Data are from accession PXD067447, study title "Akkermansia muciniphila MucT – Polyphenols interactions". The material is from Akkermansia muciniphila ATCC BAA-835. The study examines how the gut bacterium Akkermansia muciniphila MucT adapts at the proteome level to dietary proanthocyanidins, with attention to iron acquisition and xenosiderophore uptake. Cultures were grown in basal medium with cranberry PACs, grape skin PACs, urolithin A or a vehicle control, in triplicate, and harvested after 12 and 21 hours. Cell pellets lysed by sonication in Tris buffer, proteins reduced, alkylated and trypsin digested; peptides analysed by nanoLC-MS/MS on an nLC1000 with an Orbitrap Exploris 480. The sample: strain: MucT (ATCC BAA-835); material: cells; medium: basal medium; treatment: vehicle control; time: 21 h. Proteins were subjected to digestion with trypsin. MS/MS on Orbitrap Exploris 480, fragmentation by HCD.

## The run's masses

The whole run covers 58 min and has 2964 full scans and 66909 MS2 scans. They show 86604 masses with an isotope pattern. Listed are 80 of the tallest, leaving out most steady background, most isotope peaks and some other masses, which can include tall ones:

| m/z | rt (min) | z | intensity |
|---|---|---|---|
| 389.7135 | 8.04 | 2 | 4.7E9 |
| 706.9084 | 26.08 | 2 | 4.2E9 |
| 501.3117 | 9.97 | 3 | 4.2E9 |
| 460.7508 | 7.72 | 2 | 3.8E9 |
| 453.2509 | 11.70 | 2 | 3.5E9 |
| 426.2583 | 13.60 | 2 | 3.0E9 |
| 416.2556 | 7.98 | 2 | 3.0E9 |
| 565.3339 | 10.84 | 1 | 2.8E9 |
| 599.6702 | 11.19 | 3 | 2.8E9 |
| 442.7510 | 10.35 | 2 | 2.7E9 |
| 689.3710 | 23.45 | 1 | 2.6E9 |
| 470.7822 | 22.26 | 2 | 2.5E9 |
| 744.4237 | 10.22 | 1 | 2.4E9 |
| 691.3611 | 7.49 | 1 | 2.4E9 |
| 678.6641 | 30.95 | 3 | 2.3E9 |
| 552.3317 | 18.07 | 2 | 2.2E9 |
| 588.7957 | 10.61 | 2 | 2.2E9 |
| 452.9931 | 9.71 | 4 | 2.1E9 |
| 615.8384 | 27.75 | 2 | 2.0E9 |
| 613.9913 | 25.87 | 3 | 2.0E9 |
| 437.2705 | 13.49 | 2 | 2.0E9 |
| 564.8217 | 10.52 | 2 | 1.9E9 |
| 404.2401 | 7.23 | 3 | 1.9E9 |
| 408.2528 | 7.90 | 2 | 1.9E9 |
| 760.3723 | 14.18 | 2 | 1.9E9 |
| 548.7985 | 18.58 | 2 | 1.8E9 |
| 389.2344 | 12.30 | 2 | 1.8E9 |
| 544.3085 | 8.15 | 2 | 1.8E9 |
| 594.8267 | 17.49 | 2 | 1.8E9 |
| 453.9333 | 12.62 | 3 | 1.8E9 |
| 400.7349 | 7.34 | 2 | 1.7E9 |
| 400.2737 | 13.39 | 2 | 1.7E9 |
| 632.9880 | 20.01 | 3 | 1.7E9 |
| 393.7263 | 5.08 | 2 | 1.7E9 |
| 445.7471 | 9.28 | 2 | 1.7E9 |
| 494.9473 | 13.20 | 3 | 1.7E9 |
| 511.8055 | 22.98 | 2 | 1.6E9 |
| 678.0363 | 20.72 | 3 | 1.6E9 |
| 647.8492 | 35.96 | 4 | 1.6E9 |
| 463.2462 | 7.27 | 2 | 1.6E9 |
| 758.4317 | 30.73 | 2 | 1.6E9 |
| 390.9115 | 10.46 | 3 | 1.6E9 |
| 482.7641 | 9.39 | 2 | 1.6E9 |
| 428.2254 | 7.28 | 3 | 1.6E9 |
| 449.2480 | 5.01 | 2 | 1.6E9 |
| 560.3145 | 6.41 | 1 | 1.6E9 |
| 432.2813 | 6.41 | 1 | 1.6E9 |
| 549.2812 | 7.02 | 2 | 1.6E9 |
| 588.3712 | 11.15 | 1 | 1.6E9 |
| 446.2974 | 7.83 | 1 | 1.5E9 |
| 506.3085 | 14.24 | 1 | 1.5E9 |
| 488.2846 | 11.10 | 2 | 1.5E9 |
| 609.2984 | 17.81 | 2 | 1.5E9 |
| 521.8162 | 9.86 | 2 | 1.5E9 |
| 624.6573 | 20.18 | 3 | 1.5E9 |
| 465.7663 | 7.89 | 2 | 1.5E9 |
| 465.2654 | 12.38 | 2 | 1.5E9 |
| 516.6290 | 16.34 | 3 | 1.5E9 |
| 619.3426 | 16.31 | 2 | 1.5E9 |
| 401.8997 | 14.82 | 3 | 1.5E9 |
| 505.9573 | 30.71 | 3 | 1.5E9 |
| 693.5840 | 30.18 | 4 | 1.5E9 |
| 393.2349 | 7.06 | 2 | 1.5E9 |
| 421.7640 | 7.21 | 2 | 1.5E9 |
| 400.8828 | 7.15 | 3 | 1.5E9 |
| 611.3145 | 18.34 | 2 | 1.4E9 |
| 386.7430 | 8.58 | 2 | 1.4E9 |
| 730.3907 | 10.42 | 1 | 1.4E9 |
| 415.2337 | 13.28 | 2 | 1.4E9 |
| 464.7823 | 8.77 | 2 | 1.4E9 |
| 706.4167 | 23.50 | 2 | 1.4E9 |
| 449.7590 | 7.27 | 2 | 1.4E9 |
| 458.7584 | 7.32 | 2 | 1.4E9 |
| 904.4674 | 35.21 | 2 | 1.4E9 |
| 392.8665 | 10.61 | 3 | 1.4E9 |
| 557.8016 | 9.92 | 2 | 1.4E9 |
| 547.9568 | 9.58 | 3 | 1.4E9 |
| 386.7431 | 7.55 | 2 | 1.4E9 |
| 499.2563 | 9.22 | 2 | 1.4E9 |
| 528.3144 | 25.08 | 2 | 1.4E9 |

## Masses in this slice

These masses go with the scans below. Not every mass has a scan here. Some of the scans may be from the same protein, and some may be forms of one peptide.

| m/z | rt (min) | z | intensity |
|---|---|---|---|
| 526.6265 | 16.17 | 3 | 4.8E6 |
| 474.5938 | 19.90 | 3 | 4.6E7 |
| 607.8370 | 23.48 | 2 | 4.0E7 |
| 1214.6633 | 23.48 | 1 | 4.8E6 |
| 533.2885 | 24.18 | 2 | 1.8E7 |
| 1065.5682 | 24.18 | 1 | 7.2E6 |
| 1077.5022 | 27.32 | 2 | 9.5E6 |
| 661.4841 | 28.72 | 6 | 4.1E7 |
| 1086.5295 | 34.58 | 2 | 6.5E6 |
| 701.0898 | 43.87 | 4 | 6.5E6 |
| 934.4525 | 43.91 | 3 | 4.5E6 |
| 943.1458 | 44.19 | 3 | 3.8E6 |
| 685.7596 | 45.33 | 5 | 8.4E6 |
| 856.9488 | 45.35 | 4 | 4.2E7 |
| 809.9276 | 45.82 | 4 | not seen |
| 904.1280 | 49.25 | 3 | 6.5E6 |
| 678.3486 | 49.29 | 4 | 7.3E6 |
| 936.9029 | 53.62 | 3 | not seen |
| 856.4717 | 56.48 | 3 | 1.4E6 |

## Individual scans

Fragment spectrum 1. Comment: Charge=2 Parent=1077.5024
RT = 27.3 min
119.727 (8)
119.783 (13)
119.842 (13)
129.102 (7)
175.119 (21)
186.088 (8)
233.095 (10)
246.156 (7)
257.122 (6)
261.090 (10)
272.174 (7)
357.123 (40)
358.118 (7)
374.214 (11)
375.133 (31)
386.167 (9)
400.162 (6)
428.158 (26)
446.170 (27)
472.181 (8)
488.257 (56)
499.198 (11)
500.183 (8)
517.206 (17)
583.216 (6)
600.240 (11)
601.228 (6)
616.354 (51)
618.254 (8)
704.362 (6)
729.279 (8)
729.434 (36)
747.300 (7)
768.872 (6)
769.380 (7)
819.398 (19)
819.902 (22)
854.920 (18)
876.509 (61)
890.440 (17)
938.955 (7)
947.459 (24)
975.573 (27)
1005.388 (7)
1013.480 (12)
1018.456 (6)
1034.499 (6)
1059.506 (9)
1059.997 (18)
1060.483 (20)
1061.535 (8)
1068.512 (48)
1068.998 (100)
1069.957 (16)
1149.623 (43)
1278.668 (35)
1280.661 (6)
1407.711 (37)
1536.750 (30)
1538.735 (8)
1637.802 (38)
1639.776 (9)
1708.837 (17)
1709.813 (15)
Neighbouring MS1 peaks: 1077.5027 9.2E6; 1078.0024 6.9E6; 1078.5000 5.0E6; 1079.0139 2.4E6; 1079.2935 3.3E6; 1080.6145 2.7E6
Annotated peaks:
| m/z | ion |
|---|---|
| 175.12 | y1 +R |
| 246.16 | y2 +A |
| 374.21 | y3 +Q |
| 488.26 | y4 +N |
| 616.35 | y5 +K |
| 729.43 | y6 +L |
| 876.51 | y7 +F |
| 975.57 | y8 +V |
| 1149.62 | y9 +C(+71.04) |
| 1278.67 | y10 +E |
| 1407.71 | y11 +E |
| 704.36 | y11 2+ |
| 1536.75 | y12 +E |
| 768.87 | y12 2+ |
| 1637.80 | y13 +T |
| 819.40 | y13 2+ |
| 1708.84 | y14 +A |
| 854.92 | y14 2+ |
| 890.44 | y15 2+ +A |
| 947.46 | y16 2+ +N |
| 261.09 | b2 +EM |
| 375.13 | b3 +N |
| 446.17 | b4 +A |
| 517.21 | b5 +A |
| 618.25 | b6 +T |
| 747.30 | b7 +E |
| 1005.39 | b9 +EE |
| 938.96 | y16-NH3 2+ |
| 357.12 | b3-H2O |
| 428.16 | b4-H2O |
| 499.20 | b5-H2O |
| 500.18 | b5-NH3 |
| 600.24 | b6-H2O |
| 601.23 | b6-NH3 |
| 729.28 | b7-H2O |
| 233.10 | a2 |
| 1068.51 | prec-H2O 2+ |
| 1069.00 | prec-NH3 2+ |
| 186.09 | NA internal |
| 257.12 | NAA internal |
| 769.38 | y12 2+ iso1 |
| 819.90 | y13 2+ iso1 |
Call: EMNAATEEEC(+71.04)VFLKNQAR (very likely)

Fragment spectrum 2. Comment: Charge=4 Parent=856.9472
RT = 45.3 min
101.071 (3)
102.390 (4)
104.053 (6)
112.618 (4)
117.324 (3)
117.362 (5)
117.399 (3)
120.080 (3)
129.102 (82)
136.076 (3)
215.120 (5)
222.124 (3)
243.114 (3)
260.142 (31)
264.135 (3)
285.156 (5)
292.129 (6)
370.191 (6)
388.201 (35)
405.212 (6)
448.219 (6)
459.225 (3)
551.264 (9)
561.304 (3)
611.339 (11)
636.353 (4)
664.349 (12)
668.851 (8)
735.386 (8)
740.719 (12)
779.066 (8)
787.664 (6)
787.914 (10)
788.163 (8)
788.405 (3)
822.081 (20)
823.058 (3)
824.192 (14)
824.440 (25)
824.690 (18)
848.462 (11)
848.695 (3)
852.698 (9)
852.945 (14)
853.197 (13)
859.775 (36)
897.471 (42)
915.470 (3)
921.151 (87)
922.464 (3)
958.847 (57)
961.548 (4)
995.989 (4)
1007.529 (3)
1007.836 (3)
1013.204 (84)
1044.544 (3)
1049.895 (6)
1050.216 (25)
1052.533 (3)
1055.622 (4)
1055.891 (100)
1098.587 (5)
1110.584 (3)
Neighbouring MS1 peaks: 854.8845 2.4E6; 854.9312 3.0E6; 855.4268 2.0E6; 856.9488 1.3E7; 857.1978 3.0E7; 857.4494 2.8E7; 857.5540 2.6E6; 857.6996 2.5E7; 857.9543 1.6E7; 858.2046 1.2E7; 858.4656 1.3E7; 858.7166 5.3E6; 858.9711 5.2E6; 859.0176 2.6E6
Annotated peaks:
| m/z | ion |
|---|---|
| 611.34 | y12 2+ |
| 668.85 | y13 2+ +D |
| 1110.58 | y22 2+ |
| 740.72 | y22 3+ |
| 779.07 | y23 3+ +D |
| 822.08 | y24 3+ +E |
| 859.78 | y25 3+ +L |
| 897.47 | y26 3+ +L |
| 921.15 | y27 3+ +A |
| 958.85 | y28 3+ +L |
| 1013.20 | y29 3+ +Y |
| 1055.89 | y30 3+ +Q |
| 1098.59 | y31 3+ +K |
| 824.19 | y31 4+ |
| 260.14 | b2 +MK |
| 388.20 | b3 +Q |
| 551.26 | b4 +Y |
| 664.35 | b5 +L |
| 735.39 | b6 +A |
| 848.46 | b7 +L |
| 961.55 | b8 +L |
| 995.99 | y20-NH3 2+ |
| 1052.53 | y21-NH3 2+ |
| 243.11 | b2-NH3 |
| 370.19 | b3-H2O |
| 636.35 | a5 |
| 852.70 | prec-NH3 4+ |
| 264.14 | QY-CO internal |
| 292.13 | QY internal |
| 405.21 | QYL internal |
| 101.07 | Q immonium |
| 104.05 | M immonium |
| 120.08 | F immonium |
| 136.08 | Y immonium |
| 824.44 | y31 4+ iso1 |
| 824.69 | y31 4+ iso2 |
| 852.95 | prec-NH3 4+ iso1 |
| 853.20 | prec-NH3 4+ iso2 |
Call: MKQYLALLEDVLSNGAGREDRTGTGTIGVFGR (very likely)

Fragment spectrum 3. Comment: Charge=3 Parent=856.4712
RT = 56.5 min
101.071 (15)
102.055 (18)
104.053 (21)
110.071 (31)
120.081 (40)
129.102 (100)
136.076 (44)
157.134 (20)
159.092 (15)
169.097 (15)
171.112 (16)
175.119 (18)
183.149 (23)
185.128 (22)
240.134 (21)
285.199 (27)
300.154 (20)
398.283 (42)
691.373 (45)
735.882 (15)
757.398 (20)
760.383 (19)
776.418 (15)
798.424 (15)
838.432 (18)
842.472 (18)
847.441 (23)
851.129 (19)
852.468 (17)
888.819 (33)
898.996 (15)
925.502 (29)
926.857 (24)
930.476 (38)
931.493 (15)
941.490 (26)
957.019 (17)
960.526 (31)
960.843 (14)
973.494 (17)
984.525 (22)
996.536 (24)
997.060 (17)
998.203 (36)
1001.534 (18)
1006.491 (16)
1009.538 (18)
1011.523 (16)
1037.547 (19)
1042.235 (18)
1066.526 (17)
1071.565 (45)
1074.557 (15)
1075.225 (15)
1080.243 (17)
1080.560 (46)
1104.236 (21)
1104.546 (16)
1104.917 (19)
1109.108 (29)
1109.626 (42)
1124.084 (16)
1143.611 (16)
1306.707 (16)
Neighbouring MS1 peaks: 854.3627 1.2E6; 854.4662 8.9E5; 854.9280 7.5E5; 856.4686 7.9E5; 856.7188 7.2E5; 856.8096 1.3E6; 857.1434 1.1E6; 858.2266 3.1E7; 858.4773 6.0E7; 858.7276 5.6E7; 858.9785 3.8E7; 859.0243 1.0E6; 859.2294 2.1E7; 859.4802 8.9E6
Annotated peaks: no assignments
Call: no reliable match

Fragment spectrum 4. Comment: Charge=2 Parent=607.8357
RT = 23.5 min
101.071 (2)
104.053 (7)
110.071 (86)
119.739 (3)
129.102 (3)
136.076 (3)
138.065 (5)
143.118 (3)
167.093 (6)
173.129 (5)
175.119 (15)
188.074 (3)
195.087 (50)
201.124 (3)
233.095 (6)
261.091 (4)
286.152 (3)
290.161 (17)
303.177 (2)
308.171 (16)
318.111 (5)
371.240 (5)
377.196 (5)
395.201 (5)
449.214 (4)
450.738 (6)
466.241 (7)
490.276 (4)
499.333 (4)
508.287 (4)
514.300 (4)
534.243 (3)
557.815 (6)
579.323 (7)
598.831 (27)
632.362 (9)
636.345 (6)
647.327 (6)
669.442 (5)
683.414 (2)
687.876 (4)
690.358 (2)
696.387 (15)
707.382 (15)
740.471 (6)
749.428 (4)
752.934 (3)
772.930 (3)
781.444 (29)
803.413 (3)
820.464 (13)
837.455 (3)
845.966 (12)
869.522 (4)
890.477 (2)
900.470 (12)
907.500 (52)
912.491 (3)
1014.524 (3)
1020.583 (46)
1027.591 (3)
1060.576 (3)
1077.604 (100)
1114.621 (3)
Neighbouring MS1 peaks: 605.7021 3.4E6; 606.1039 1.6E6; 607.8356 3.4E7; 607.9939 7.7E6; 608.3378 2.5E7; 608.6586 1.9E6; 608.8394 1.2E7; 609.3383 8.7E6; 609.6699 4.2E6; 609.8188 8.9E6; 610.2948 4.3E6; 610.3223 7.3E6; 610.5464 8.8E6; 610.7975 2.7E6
Annotated peaks:
| m/z | ion |
|---|---|
| 175.12 | y1 +R |
| 303.18 | y2 +Q |
| 466.24 | y3 +Y |
| 579.32 | y4 +L |
| 707.38 | y5 +Q |
| 820.46 | y6 +L |
| 907.50 | y7 +S |
| 1020.58 | y8 +L |
| 1077.60 | y9 +G |
| 195.09 | b2 +HG |
| 308.17 | b3 +L |
| 395.20 | b4 +S |
| 508.29 | b5 +L |
| 636.35 | b6 +Q |
| 749.43 | b7 +L |
| 912.49 | b8 +Y |
| 286.15 | y2-NH3 |
| 449.21 | y3-NH3 |
| 690.36 | y5-NH3 |
| 890.48 | y7-NH3 |
| 1060.58 | y9-NH3 |
| 290.16 | b3-H2O |
| 377.20 | b4-H2O |
| 490.28 | b5-H2O |
| 167.09 | a2 |
| 598.83 | prec-H2O 2+ |
| 101.07 | Q immonium |
| 110.07 | H immonium |
| 136.08 | Y immonium |
Call: HGLSLQLYQR (near certain)
Looks chimeric with: SINPGVIMNNR/2 at m/z 607.82, with b2 201.12, y4 534.24, y5 647.33, y7 803.41, y8 900.47

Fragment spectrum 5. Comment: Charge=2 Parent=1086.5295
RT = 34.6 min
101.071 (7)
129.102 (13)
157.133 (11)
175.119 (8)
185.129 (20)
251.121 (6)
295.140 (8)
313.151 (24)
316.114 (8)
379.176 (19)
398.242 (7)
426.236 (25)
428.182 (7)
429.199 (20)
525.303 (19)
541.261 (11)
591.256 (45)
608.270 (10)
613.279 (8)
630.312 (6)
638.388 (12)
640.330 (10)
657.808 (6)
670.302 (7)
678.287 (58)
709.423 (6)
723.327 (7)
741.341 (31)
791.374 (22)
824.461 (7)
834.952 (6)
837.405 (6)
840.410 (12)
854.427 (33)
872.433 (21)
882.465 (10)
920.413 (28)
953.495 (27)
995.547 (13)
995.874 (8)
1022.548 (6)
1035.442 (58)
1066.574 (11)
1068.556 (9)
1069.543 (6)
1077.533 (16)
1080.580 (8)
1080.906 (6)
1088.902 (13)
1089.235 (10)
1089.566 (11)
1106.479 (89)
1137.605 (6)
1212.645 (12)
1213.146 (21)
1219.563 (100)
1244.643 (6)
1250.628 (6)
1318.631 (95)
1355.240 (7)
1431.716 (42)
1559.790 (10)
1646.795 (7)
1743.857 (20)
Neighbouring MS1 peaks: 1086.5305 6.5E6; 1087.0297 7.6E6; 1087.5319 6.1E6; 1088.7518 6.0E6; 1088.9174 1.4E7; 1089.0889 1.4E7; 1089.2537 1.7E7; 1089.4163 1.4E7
Annotated peaks:
| m/z | ion |
|---|---|
| 175.12 | y1 +R |
| 379.18 | y3 +TC |
| 591.26 | y5 +PD |
| 678.29 | y6 +S |
| 791.37 | y7 +I |
| 920.41 | y8 +E |
| 1035.44 | y9 +D |
| 1106.48 | y10 +A |
| 1219.56 | y11 +L |
| 1318.63 | y12 +V |
| 1431.72 | y13 +I |
| 1646.80 | y15 +SQ |
| 1743.86 | y16 +P |
| 872.43 | y16 2+ |
| 185.13 | b2 +LA |
| 429.20 | b4 +ED |
| 613.28 | b6 +PS |
| 741.34 | b7 +Q |
| 854.43 | b8 +I |
| 953.50 | b9 +V |
| 1066.57 | b10 +L |
| 723.33 | b7-H2O |
| 837.41 | b8-NH3 |
| 157.13 | a2 |
| 1077.53 | prec-H2O 2+ |
| 295.14 | PSQ-H2O internal |
| 313.15 | PSQ internal |
| 316.11 | AED internal |
| 426.24 | PSQI internal |
| 525.30 | PSQIV internal |
| 638.39 | PSQIVL internal |
| 101.07 | Q immonium |
Call: LAEDPSQIVLADEISPDTCR (near certain)

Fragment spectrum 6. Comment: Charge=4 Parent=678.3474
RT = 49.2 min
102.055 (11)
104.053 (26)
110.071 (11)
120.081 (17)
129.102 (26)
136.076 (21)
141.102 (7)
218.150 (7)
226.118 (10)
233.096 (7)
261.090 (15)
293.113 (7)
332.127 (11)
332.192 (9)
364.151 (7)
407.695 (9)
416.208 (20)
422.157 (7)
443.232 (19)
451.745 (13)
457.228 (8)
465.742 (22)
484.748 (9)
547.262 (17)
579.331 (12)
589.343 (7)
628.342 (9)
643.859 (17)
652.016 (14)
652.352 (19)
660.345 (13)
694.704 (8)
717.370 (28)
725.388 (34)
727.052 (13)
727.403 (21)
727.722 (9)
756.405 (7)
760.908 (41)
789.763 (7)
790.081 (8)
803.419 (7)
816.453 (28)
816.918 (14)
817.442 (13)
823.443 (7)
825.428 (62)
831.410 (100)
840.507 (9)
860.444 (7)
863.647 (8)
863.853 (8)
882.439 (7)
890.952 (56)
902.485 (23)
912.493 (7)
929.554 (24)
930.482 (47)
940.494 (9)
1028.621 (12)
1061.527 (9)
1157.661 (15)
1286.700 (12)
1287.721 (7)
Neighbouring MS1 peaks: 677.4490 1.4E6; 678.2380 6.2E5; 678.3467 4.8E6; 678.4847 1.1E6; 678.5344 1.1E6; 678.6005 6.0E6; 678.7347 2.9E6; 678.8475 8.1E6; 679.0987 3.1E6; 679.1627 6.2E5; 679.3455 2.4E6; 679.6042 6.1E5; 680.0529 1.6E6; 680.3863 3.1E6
Annotated peaks:
| m/z | ion |
|---|---|
| 218.15 | y2 +KA |
| 332.19 | y3 +N |
| 929.55 | y8 |
| 1028.62 | y9 +V |
| 1157.66 | y10 +E |
| 579.33 | y10 2+ |
| 1286.70 | y11 +E |
| 643.86 | y11 2+ |
| 725.39 | y12 2+ +Y |
| 760.91 | y13 2+ +A |
| 825.43 | y14 2+ +E |
| 890.95 | y15 2+ +M |
| 940.49 | y16 2+ +V |
| 547.26 | b4 |
| 660.35 | b5 +L |
| 717.37 | b6 +G |
| 831.41 | b7 +N |
| 416.21 | b7 2+ |
| 930.48 | b8 +V |
| 465.74 | b8 2+ |
| 1061.53 | b9 +M |
| 816.92 | y14-NH3 2+ |
| 882.44 | y15-NH3 2+ |
| 407.70 | b7-NH3 2+ |
| 457.23 | b8-NH3 2+ |
| 803.42 | a7 |
| 902.49 | a8 |
| 233.10 | ME-CO internal |
| 261.09 | ME internal |
| 293.11 | YE internal |
| 332.13 | MEA internal |
| 364.15 | EAY internal |
| 422.16 | YEE internal |
| 102.06 | E immonium |
| 104.05 | M immonium |
| 120.08 | F immonium |
| 136.08 | Y immonium |
Call: FRQDLGNVMEAYEEVLSRLQNKA (near certain)

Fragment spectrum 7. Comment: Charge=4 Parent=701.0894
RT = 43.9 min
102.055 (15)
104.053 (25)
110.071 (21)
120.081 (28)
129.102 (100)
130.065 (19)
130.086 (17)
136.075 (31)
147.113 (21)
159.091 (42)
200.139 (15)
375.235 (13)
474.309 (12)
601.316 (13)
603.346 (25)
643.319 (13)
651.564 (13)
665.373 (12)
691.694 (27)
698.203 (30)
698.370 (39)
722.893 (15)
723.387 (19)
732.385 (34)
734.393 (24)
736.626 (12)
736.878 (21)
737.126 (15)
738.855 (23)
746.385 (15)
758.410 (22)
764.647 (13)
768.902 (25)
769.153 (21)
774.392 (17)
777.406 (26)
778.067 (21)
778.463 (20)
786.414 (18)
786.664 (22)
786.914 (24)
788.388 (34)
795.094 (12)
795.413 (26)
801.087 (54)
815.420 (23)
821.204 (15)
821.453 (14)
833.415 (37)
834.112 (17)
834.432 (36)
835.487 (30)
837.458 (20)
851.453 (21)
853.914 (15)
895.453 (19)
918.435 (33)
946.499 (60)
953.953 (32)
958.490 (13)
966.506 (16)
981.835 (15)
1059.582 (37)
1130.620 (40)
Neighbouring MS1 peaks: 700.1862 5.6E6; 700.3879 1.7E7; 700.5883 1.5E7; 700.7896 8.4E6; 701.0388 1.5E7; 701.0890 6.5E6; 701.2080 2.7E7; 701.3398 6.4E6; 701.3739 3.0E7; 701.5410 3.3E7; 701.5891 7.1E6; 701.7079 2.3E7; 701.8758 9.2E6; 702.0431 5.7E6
Annotated peaks:
| m/z | ion |
|---|---|
| 375.24 | y3 +LSR |
| 474.31 | y4 +V |
| 603.35 | y5 +E |
| 732.39 | y6 +E |
| 895.45 | y7 +Y |
| 966.51 | y8 +A |
| 738.86 | b12 2+ |
| 788.39 | b13 2+ +V |
| 853.91 | b14 2+ +M |
| 918.44 | b15 2+ +E |
| 953.95 | b16 2+ +A |
| 102.06 | E immonium |
| 104.05 | M immonium |
| 120.08 | F immonium |
| 136.08 | Y immonium |
Call: MDKDRFRQDLGNVMEAYEEVLSR (very likely)

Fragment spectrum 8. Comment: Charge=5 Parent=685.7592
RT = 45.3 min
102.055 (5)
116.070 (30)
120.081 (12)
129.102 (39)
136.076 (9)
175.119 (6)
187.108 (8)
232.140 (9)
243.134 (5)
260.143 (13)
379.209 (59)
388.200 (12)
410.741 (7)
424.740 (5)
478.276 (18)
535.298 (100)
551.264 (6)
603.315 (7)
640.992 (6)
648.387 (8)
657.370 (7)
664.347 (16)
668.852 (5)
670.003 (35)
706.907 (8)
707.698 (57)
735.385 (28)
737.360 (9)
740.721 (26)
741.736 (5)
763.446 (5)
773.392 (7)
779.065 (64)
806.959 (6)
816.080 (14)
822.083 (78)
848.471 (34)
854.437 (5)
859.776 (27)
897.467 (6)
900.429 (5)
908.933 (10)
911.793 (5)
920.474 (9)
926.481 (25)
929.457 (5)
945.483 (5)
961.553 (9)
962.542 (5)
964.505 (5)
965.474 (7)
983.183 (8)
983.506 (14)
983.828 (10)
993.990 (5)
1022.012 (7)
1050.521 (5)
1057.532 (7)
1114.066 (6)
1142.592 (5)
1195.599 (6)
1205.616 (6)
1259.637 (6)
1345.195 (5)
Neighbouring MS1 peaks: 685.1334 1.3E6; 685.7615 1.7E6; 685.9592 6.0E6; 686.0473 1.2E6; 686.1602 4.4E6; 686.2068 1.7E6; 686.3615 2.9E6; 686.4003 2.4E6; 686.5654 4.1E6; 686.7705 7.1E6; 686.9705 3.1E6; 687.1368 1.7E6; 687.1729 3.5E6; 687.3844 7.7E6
Same neutral mass as scan 2, at another charge and at about the same time. Shared peaks include scan 2's b7, b8, y13 2+, y22 3+, y23 3+, y24 3+, y25 3+ and y26 3+.
Annotated peaks:
| m/z | ion |
|---|---|
| 175.12 | y1 +R |
| 232.14 | y2 +G |
| 379.21 | y3 +F |
| 478.28 | y4 +V |
| 535.30 | y5 +G |
| 648.39 | y6 +I |
| 668.85 | y13 2+ |
| 640.99 | y19 3+ |
| 670.00 | y20 3+ +S |
| 707.70 | y21 3+ +L |
| 740.72 | y22 3+ +V |
| 779.07 | y23 3+ +D |
| 822.08 | y24 3+ +E |
| 859.78 | y25 3+ +L |
| 897.47 | y26 3+ +L |
| 260.14 | b2 +MK |
| 388.20 | b3 +Q |
| 551.26 | b4 +Y |
| 664.35 | b5 +L |
| 735.39 | b6 +A |
| 848.47 | b7 +L |
| 424.74 | b7 2+ |
| 961.55 | b8 +L |
| 1205.62 | b10 +ED |
| 603.32 | b10 2+ |
| 1259.64 | b23 2+ |
| 243.13 | LE internal |
| 102.06 | E immonium |
| 120.08 | F immonium |
| 136.08 | Y immonium |
Call: MKQYLALLEDVLSNGAGREDRTGTGTIGVFGR (near certain)

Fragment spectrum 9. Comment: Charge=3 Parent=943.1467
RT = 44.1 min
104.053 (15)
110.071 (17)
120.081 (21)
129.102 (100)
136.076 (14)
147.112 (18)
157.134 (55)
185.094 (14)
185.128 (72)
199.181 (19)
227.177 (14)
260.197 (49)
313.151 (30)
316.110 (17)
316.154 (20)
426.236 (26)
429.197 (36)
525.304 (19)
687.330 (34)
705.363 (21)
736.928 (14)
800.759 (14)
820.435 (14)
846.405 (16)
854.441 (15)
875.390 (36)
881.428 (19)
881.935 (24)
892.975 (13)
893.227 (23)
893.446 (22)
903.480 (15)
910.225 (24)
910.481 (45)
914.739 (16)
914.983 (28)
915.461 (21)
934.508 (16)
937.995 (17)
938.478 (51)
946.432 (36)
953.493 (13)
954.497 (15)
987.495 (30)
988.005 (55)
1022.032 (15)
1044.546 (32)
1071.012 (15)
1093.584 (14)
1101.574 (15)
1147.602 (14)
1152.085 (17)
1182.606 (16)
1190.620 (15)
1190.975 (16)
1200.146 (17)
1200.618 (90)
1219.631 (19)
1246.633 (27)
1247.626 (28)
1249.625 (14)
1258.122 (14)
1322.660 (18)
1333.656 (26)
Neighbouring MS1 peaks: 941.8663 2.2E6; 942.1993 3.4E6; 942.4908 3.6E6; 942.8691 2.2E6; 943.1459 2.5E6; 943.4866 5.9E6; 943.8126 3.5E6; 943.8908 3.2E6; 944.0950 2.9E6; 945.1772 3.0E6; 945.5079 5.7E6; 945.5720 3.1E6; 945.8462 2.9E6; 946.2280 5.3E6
Relative to scan 5, the neutral mass is about 655.37 Da heavier. Shared peaks include that scan's b2, b4 and b9. Shifted by that mass: scan 5's y5 to 1246.63 (y10 here), y6 to 1333.66 (y11 here).
Annotated peaks:
| m/z | ion |
|---|---|
| 147.11 | y1 +K |
| 260.20 | y2 +I |
| 1246.63 | y10 |
| 1333.66 | y11 +S |
| 881.43 | y15 2+ |
| 987.50 | y17 2+ +VL |
| 185.13 | b2 +LA |
| 429.20 | b4 +ED |
| 953.49 | b9 |
| 129.10 | y1-H2O |
| 157.13 | a2 |
| 313.15 | PSQ internal |
| 426.24 | PSQI internal |
| 525.30 | PSQIV internal |
| 881.94 | y15 2+ iso1 |
| 954.50 | b9 iso1 |
| 988.01 | y17 2+ iso1 |
| 1247.63 | y10 iso1 |
Call: LAEDPSQIVLADEISPDTCRLWDIK (very likely)

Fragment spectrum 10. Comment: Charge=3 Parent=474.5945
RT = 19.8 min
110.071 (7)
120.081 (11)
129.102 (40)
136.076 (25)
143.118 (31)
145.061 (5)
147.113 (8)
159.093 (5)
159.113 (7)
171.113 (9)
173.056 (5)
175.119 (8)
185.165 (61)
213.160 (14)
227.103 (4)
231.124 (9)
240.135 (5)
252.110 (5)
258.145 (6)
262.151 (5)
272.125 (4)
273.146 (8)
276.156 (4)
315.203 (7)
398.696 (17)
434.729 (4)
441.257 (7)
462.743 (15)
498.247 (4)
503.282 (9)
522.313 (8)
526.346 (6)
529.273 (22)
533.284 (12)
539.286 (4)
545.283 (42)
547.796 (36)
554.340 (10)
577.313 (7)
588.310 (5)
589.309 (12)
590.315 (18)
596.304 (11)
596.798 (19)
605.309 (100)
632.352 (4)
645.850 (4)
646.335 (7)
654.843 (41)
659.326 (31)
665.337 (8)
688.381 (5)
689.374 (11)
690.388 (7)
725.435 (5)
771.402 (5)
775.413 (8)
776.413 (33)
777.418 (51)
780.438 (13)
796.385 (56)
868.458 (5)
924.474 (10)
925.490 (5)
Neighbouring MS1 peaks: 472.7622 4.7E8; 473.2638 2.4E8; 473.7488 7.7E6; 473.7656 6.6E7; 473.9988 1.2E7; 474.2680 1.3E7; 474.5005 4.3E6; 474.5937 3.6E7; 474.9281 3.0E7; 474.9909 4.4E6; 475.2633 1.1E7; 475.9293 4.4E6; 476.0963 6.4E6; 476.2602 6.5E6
Annotated peaks:
| m/z | ion |
|---|---|
| 175.12 | y1 +R |
| 262.15 | y2 +S |
| 545.28 | y4 +PW |
| 273.15 | y4 2+ |
| 659.33 | y5 +N |
| 796.39 | y6 +H |
| 398.70 | y6 2+ |
| 924.47 | y7 +K |
| 462.74 | y7 2+ |
| 547.80 | y9 2+ +GL |
| 605.31 | y10 2+ +D |
| 654.84 | y11 2+ +V |
| 213.16 | b2 +LV |
| 539.29 | y9-NH3 2+ |
| 596.30 | y10-H2O 2+ |
| 596.80 | y10-NH3 2+ |
| 646.34 | y11-NH3 2+ |
| 185.17 | a2 |
| 143.12 | GL-CO internal |
| 145.06 | DG-CO internal |
| 171.11 | GL internal |
| 173.06 | DG internal |
| 252.11 | HN internal |
| 272.13 | VDG internal |
| 110.07 | H immonium |
| 159.09 | W immonium |
Call: LVDGLKHNPWSR (near certain)
Looks chimeric with: VRGQIPELPQER/3 at m/z 474.60, with b4 441.26, y4 529.27, b5 554.34, y6 771.40, b7 780.44

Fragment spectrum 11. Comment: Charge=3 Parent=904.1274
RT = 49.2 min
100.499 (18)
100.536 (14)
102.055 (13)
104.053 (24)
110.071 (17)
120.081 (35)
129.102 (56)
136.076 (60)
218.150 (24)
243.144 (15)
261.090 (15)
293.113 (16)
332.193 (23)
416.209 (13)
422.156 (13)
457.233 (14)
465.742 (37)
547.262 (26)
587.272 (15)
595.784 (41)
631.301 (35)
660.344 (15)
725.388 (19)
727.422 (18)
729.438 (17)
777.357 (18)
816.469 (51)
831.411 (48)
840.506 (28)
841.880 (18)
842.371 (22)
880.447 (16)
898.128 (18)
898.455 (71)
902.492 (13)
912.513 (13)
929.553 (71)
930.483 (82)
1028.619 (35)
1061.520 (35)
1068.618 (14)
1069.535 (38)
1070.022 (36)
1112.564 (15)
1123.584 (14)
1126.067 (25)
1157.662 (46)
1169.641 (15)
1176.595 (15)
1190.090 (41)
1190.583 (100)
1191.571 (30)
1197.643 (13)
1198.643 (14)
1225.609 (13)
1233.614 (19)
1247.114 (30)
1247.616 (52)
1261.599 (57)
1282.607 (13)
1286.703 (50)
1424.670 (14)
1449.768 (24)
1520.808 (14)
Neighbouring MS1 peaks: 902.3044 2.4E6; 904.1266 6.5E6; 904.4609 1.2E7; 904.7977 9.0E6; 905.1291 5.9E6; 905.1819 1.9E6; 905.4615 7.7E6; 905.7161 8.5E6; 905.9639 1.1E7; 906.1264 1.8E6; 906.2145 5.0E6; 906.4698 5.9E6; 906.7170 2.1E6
Same neutral mass as scan 6, at another charge and at about the same time. Shared peaks include scan 6's b9, y2, y3, y8, y9, y10, y11 and y12 2+.
Annotated peaks:
| m/z | ion |
|---|---|
| 218.15 | y2 +KA |
| 332.19 | y3 +N |
| 729.44 | y6 +RLQ |
| 816.47 | y7 +S |
| 929.55 | y8 +L |
| 1028.62 | y9 +V |
| 1157.66 | y10 +E |
| 1286.70 | y11 +E |
| 1449.77 | y12 +Y |
| 725.39 | y12 2+ |
| 1520.81 | y13 +A |
| 547.26 | b4 |
| 660.34 | b5 +L |
| 831.41 | b7 +GN |
| 416.21 | b7 2+ |
| 930.48 | b8 +V |
| 465.74 | b8 2+ |
| 1061.52 | b9 +M |
| 595.78 | b10 2+ +E |
| 1261.60 | b11 +A |
| 631.30 | b11 2+ |
| 1424.67 | b12 +Y |
| 777.36 | b13 2+ +E |
| 841.88 | b14 2+ +E |
| 1126.07 | b19 2+ |
| 1190.09 | b20 2+ +Q |
| 1247.11 | b21 2+ +N |
| 457.23 | b8-NH3 2+ |
| 587.27 | b10-NH3 2+ |
| 898.13 | prec-H2O 3+ |
| 898.46 | prec-NH3 3+ |
| 243.14 | NK internal |
| 261.09 | ME internal |
| 293.11 | YE internal |
| 422.16 | YEE internal |
| 102.06 | E immonium |
| 104.05 | M immonium |
| 120.08 | F immonium |
| 136.08 | Y immonium |
| 1190.58 | b20 2+ iso1 |
| 1247.62 | b21 2+ iso1 |
Call: FRQDLGNVMEAYEEVLSRLQNKA (near certain)

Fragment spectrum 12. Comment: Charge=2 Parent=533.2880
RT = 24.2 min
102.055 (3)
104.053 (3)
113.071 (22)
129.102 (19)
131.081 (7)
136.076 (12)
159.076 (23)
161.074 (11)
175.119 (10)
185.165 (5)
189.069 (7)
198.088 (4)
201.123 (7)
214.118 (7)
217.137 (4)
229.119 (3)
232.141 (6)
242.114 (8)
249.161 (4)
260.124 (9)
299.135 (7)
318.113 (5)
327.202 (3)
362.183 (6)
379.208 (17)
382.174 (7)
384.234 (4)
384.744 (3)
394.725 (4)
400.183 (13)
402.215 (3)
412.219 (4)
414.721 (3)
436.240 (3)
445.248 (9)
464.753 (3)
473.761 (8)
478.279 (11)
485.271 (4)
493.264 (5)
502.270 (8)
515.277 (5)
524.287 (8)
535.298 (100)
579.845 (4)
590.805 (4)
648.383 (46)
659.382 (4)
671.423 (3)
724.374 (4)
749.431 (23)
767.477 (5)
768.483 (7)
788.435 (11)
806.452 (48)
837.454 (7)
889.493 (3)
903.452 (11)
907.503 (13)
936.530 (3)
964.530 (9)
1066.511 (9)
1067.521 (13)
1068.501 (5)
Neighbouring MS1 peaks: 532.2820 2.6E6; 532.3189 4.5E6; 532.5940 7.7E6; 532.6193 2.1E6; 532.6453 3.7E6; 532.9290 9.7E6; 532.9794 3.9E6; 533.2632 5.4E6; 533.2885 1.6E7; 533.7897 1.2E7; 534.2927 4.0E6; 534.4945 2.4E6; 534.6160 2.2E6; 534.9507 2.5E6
Against scan 8, this peptide measures about 2359.20 Da lighter. The peaks in common include that scan's y1, y2, y3, y4, y5 and y6.
Annotated peaks:
| m/z | ion |
|---|---|
| 175.12 | y1 +R |
| 232.14 | y2 +G |
| 379.21 | y3 +F |
| 478.28 | y4 +V |
| 535.30 | y5 +G |
| 648.38 | y6 +I |
| 749.43 | y7 +T |
| 806.45 | y8 +G |
| 907.50 | y9 +T |
| 964.53 | y10 +G |
| 159.08 | b2 +TG |
| 260.12 | b3 +T |
| 362.18 | y3-NH3 |
| 788.44 | y8-H2O |
| 394.73 | y8-H2O 2+ |
| 889.49 | y9-H2O |
| 445.25 | y9-H2O 2+ |
| 473.76 | y10-H2O 2+ |
| 242.11 | b3-H2O |
| 299.14 | b4-H2O |
| 400.18 | b5-H2O |
| 131.08 | a2 |
| 524.29 | prec-H2O 2+ |
Call: TGTGTIGVFGR (near certain)
Looks chimeric with: GMEVIYDEENLKR/3 at m/z 532.60, with b2 189.07, b3 318.11, y5 659.38, y7 903.45, y8 1066.51

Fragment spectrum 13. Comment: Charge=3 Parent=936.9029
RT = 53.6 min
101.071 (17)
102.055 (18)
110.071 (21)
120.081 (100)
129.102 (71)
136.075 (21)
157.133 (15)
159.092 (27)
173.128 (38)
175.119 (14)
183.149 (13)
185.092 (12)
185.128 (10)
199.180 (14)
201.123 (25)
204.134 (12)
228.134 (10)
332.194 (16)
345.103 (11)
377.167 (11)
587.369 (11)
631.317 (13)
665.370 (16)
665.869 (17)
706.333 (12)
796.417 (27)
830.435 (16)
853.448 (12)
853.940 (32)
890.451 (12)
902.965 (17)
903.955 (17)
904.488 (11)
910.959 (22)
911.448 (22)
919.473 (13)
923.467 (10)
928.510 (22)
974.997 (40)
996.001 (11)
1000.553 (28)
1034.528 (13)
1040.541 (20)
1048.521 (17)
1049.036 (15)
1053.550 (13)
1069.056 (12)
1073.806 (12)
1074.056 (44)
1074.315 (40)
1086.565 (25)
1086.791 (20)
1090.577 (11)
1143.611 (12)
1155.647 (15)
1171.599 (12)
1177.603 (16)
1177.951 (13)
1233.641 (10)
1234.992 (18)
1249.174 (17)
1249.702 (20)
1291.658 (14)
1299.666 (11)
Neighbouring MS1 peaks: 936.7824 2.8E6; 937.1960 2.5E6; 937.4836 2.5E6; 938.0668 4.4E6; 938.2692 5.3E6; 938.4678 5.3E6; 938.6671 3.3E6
Annotated peaks: no assignments
Call: unidentified

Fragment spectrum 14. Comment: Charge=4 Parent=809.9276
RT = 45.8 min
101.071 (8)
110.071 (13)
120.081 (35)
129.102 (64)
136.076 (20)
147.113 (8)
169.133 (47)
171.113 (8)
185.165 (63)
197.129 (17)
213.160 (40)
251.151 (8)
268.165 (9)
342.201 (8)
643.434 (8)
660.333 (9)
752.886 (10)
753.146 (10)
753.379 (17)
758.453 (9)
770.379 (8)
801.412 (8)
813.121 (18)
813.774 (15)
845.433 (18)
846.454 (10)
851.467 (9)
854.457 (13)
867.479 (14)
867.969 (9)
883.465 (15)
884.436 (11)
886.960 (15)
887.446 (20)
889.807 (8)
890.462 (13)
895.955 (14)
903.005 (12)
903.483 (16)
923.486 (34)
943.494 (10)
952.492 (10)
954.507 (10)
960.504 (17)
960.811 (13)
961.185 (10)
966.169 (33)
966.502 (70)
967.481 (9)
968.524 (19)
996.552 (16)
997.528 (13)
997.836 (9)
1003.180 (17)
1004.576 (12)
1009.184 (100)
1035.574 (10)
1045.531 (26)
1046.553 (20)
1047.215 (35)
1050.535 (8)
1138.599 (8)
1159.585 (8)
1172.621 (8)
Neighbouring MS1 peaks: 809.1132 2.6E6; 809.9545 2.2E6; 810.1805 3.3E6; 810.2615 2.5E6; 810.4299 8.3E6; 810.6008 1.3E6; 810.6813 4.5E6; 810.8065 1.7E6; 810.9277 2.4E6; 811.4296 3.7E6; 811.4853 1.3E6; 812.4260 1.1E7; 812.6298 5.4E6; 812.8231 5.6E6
Annotated peaks: no assignments
Call: not identified

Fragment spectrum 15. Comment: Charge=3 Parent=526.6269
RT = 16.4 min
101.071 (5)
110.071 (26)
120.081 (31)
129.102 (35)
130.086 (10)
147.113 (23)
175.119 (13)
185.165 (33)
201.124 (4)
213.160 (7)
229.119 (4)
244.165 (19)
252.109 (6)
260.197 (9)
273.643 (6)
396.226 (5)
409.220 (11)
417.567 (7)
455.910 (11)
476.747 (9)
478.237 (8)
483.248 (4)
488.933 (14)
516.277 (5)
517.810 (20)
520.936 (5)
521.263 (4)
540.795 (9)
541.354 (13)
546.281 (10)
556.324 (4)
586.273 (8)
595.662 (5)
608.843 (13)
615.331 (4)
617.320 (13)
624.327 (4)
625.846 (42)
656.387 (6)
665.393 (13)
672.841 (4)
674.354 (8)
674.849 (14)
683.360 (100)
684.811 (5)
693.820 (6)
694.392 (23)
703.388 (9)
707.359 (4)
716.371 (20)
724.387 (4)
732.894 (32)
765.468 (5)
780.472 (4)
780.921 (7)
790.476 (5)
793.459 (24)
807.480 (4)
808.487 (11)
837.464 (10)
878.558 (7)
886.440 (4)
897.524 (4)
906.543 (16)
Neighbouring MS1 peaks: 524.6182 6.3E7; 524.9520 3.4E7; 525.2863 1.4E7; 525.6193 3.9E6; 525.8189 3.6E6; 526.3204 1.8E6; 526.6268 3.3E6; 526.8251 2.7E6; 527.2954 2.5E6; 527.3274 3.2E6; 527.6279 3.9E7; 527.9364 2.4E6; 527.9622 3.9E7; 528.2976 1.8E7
Compared with scan 10, this peptide measures about 156.10 Da heavier. Recurring here: scan 10's b2 and y1. Moved by the same mass, divided by the ion's charge: scan 10's y6 2+ to 476.75 (y7 2+ here), y7 2+ to 540.80 (y8 2+ here), y9 2+ to 625.85 (y10 2+ here), y10 2+ to 683.36 (y11 2+ here), y11 2+ to 732.89 (y12 2+ here).
Annotated peaks:
| m/z | ion |
|---|---|
| 175.12 | y1 +R |
| 476.75 | y7 2+ |
| 540.80 | y8 2+ +K |
| 625.85 | y10 2+ +GL |
| 417.57 | y10 3+ |
| 683.36 | y11 2+ +D |
| 455.91 | y11 3+ |
| 732.89 | y12 2+ +V |
| 488.93 | y12 3+ |
| 213.16 | b2 +LV |
| 624.33 | b11 2+ |
| 674.35 | y11-H2O 2+ |
| 674.85 | y11-NH3 2+ |
| 724.39 | y12-NH3 2+ |
| 615.33 | b11-H2O 2+ |
| 185.17 | a2 |
| 110.07 | H immonium |
Call: LVDGLKHNPWSRR (near certain)
Looks chimeric with: TRQVAFHDTDASGVAHFSR/4 at m/z 526.26, with y3 409.22, y4 546.28, b5 556.32, y5 617.32, b6 703.39

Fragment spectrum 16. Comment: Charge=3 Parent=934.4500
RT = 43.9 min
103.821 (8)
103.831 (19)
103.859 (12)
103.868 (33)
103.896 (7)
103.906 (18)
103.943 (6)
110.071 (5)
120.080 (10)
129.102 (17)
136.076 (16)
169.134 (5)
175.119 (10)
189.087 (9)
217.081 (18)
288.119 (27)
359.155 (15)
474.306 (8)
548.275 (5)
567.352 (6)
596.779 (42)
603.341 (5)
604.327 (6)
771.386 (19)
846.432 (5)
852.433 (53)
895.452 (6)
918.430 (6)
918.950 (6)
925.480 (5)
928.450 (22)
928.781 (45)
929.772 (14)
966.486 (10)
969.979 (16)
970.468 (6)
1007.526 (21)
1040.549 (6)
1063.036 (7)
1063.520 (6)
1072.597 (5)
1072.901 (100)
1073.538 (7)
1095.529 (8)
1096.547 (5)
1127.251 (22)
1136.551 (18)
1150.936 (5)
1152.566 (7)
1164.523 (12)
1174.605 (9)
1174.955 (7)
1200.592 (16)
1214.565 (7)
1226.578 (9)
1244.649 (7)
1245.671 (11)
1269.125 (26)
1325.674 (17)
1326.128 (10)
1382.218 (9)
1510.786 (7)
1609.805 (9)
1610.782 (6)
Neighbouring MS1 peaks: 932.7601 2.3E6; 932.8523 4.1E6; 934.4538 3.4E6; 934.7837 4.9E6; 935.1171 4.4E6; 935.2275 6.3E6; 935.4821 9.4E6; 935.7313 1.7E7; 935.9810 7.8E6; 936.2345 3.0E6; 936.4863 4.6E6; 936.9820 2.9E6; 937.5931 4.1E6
The same neutral mass as scan 7, in a different charge state and at about the same time. Shared peaks include that scan's b15 2+, y4, y5, y7 and y8.
Annotated peaks:
| m/z | ion |
|---|---|
| 175.12 | y1 +R |
| 474.31 | y4 +VLS |
| 603.34 | y5 +E |
| 895.45 | y7 +YE |
| 966.49 | y8 +A |
| 1095.53 | y9 +E |
| 548.28 | y9 2+ |
| 1226.58 | y10 +M |
| 1609.81 | y14 |
| 852.43 | y21 3+ |
| 596.78 | b9 2+ |
| 918.43 | b15 2+ |
| 1164.52 | b19 2+ |
| 1269.13 | y21-H2O 2+ |
| 928.45 | prec-H2O 3+ |
| 928.78 | prec-NH3 3+ |
| 359.16 | DKD internal |
| 120.08 | F immonium |
| 136.08 | Y immonium |
Call: MDKDRFRQDLGNVMEAYEEVLSR (very likely)

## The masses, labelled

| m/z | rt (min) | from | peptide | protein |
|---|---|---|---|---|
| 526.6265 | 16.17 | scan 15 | LVDGLKHNPWSRR | thyA |
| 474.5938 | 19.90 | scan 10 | LVDGLKHNPWSR | thyA |
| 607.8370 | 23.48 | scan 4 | HGLSLQLYQR | thyA |
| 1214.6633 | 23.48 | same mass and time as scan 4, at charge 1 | HGLSLQLYQR | thyA |
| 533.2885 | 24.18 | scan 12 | TGTGTIGVFGR | thyA |
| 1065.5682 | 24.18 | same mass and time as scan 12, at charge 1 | TGTGTIGVFGR | thyA |
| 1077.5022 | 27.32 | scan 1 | EMNAATEEEC(+71.04)VFLKNQAR | purC |
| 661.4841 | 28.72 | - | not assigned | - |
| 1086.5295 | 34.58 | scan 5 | LAEDPSQIVLADEISPDTCR | purC |
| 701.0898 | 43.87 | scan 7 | MDKDRFRQDLGNVMEAYEEVLSR | purC |
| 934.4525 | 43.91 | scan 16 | MDKDRFRQDLGNVMEAYEEVLSR | purC |
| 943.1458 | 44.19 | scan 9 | LAEDPSQIVLADEISPDTCRLWDIK | purC |
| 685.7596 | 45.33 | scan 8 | MKQYLALLEDVLSNGAGREDRTGTGTIGVFGR | thyA |
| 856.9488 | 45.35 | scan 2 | MKQYLALLEDVLSNGAGREDRTGTGTIGVFGR | thyA |
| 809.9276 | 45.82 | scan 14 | not assigned | - |
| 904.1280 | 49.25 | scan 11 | FRQDLGNVMEAYEEVLSRLQNKA | purC |
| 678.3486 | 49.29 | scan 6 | FRQDLGNVMEAYEEVLSRLQNKA | purC |
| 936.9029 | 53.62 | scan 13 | not assigned | - |
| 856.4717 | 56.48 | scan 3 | not assigned | - |

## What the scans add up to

- Scans 1, 5, 6, 7, 9, 11 and 16: 5 peptides of Phosphoribosylaminoimidazole-succinocarboxamide synthase (purC, B2UP00). These scans cover residues 136-153, 180-204 and 209-236 of its 236 residues.
- Scans 2, 4, 8, 10, 12 and 15: 5 peptides of Thymidylate synthase (thyA, B2UP71). These scans cover residues 1-32, 115-127 and 164-173 of its 271 residues.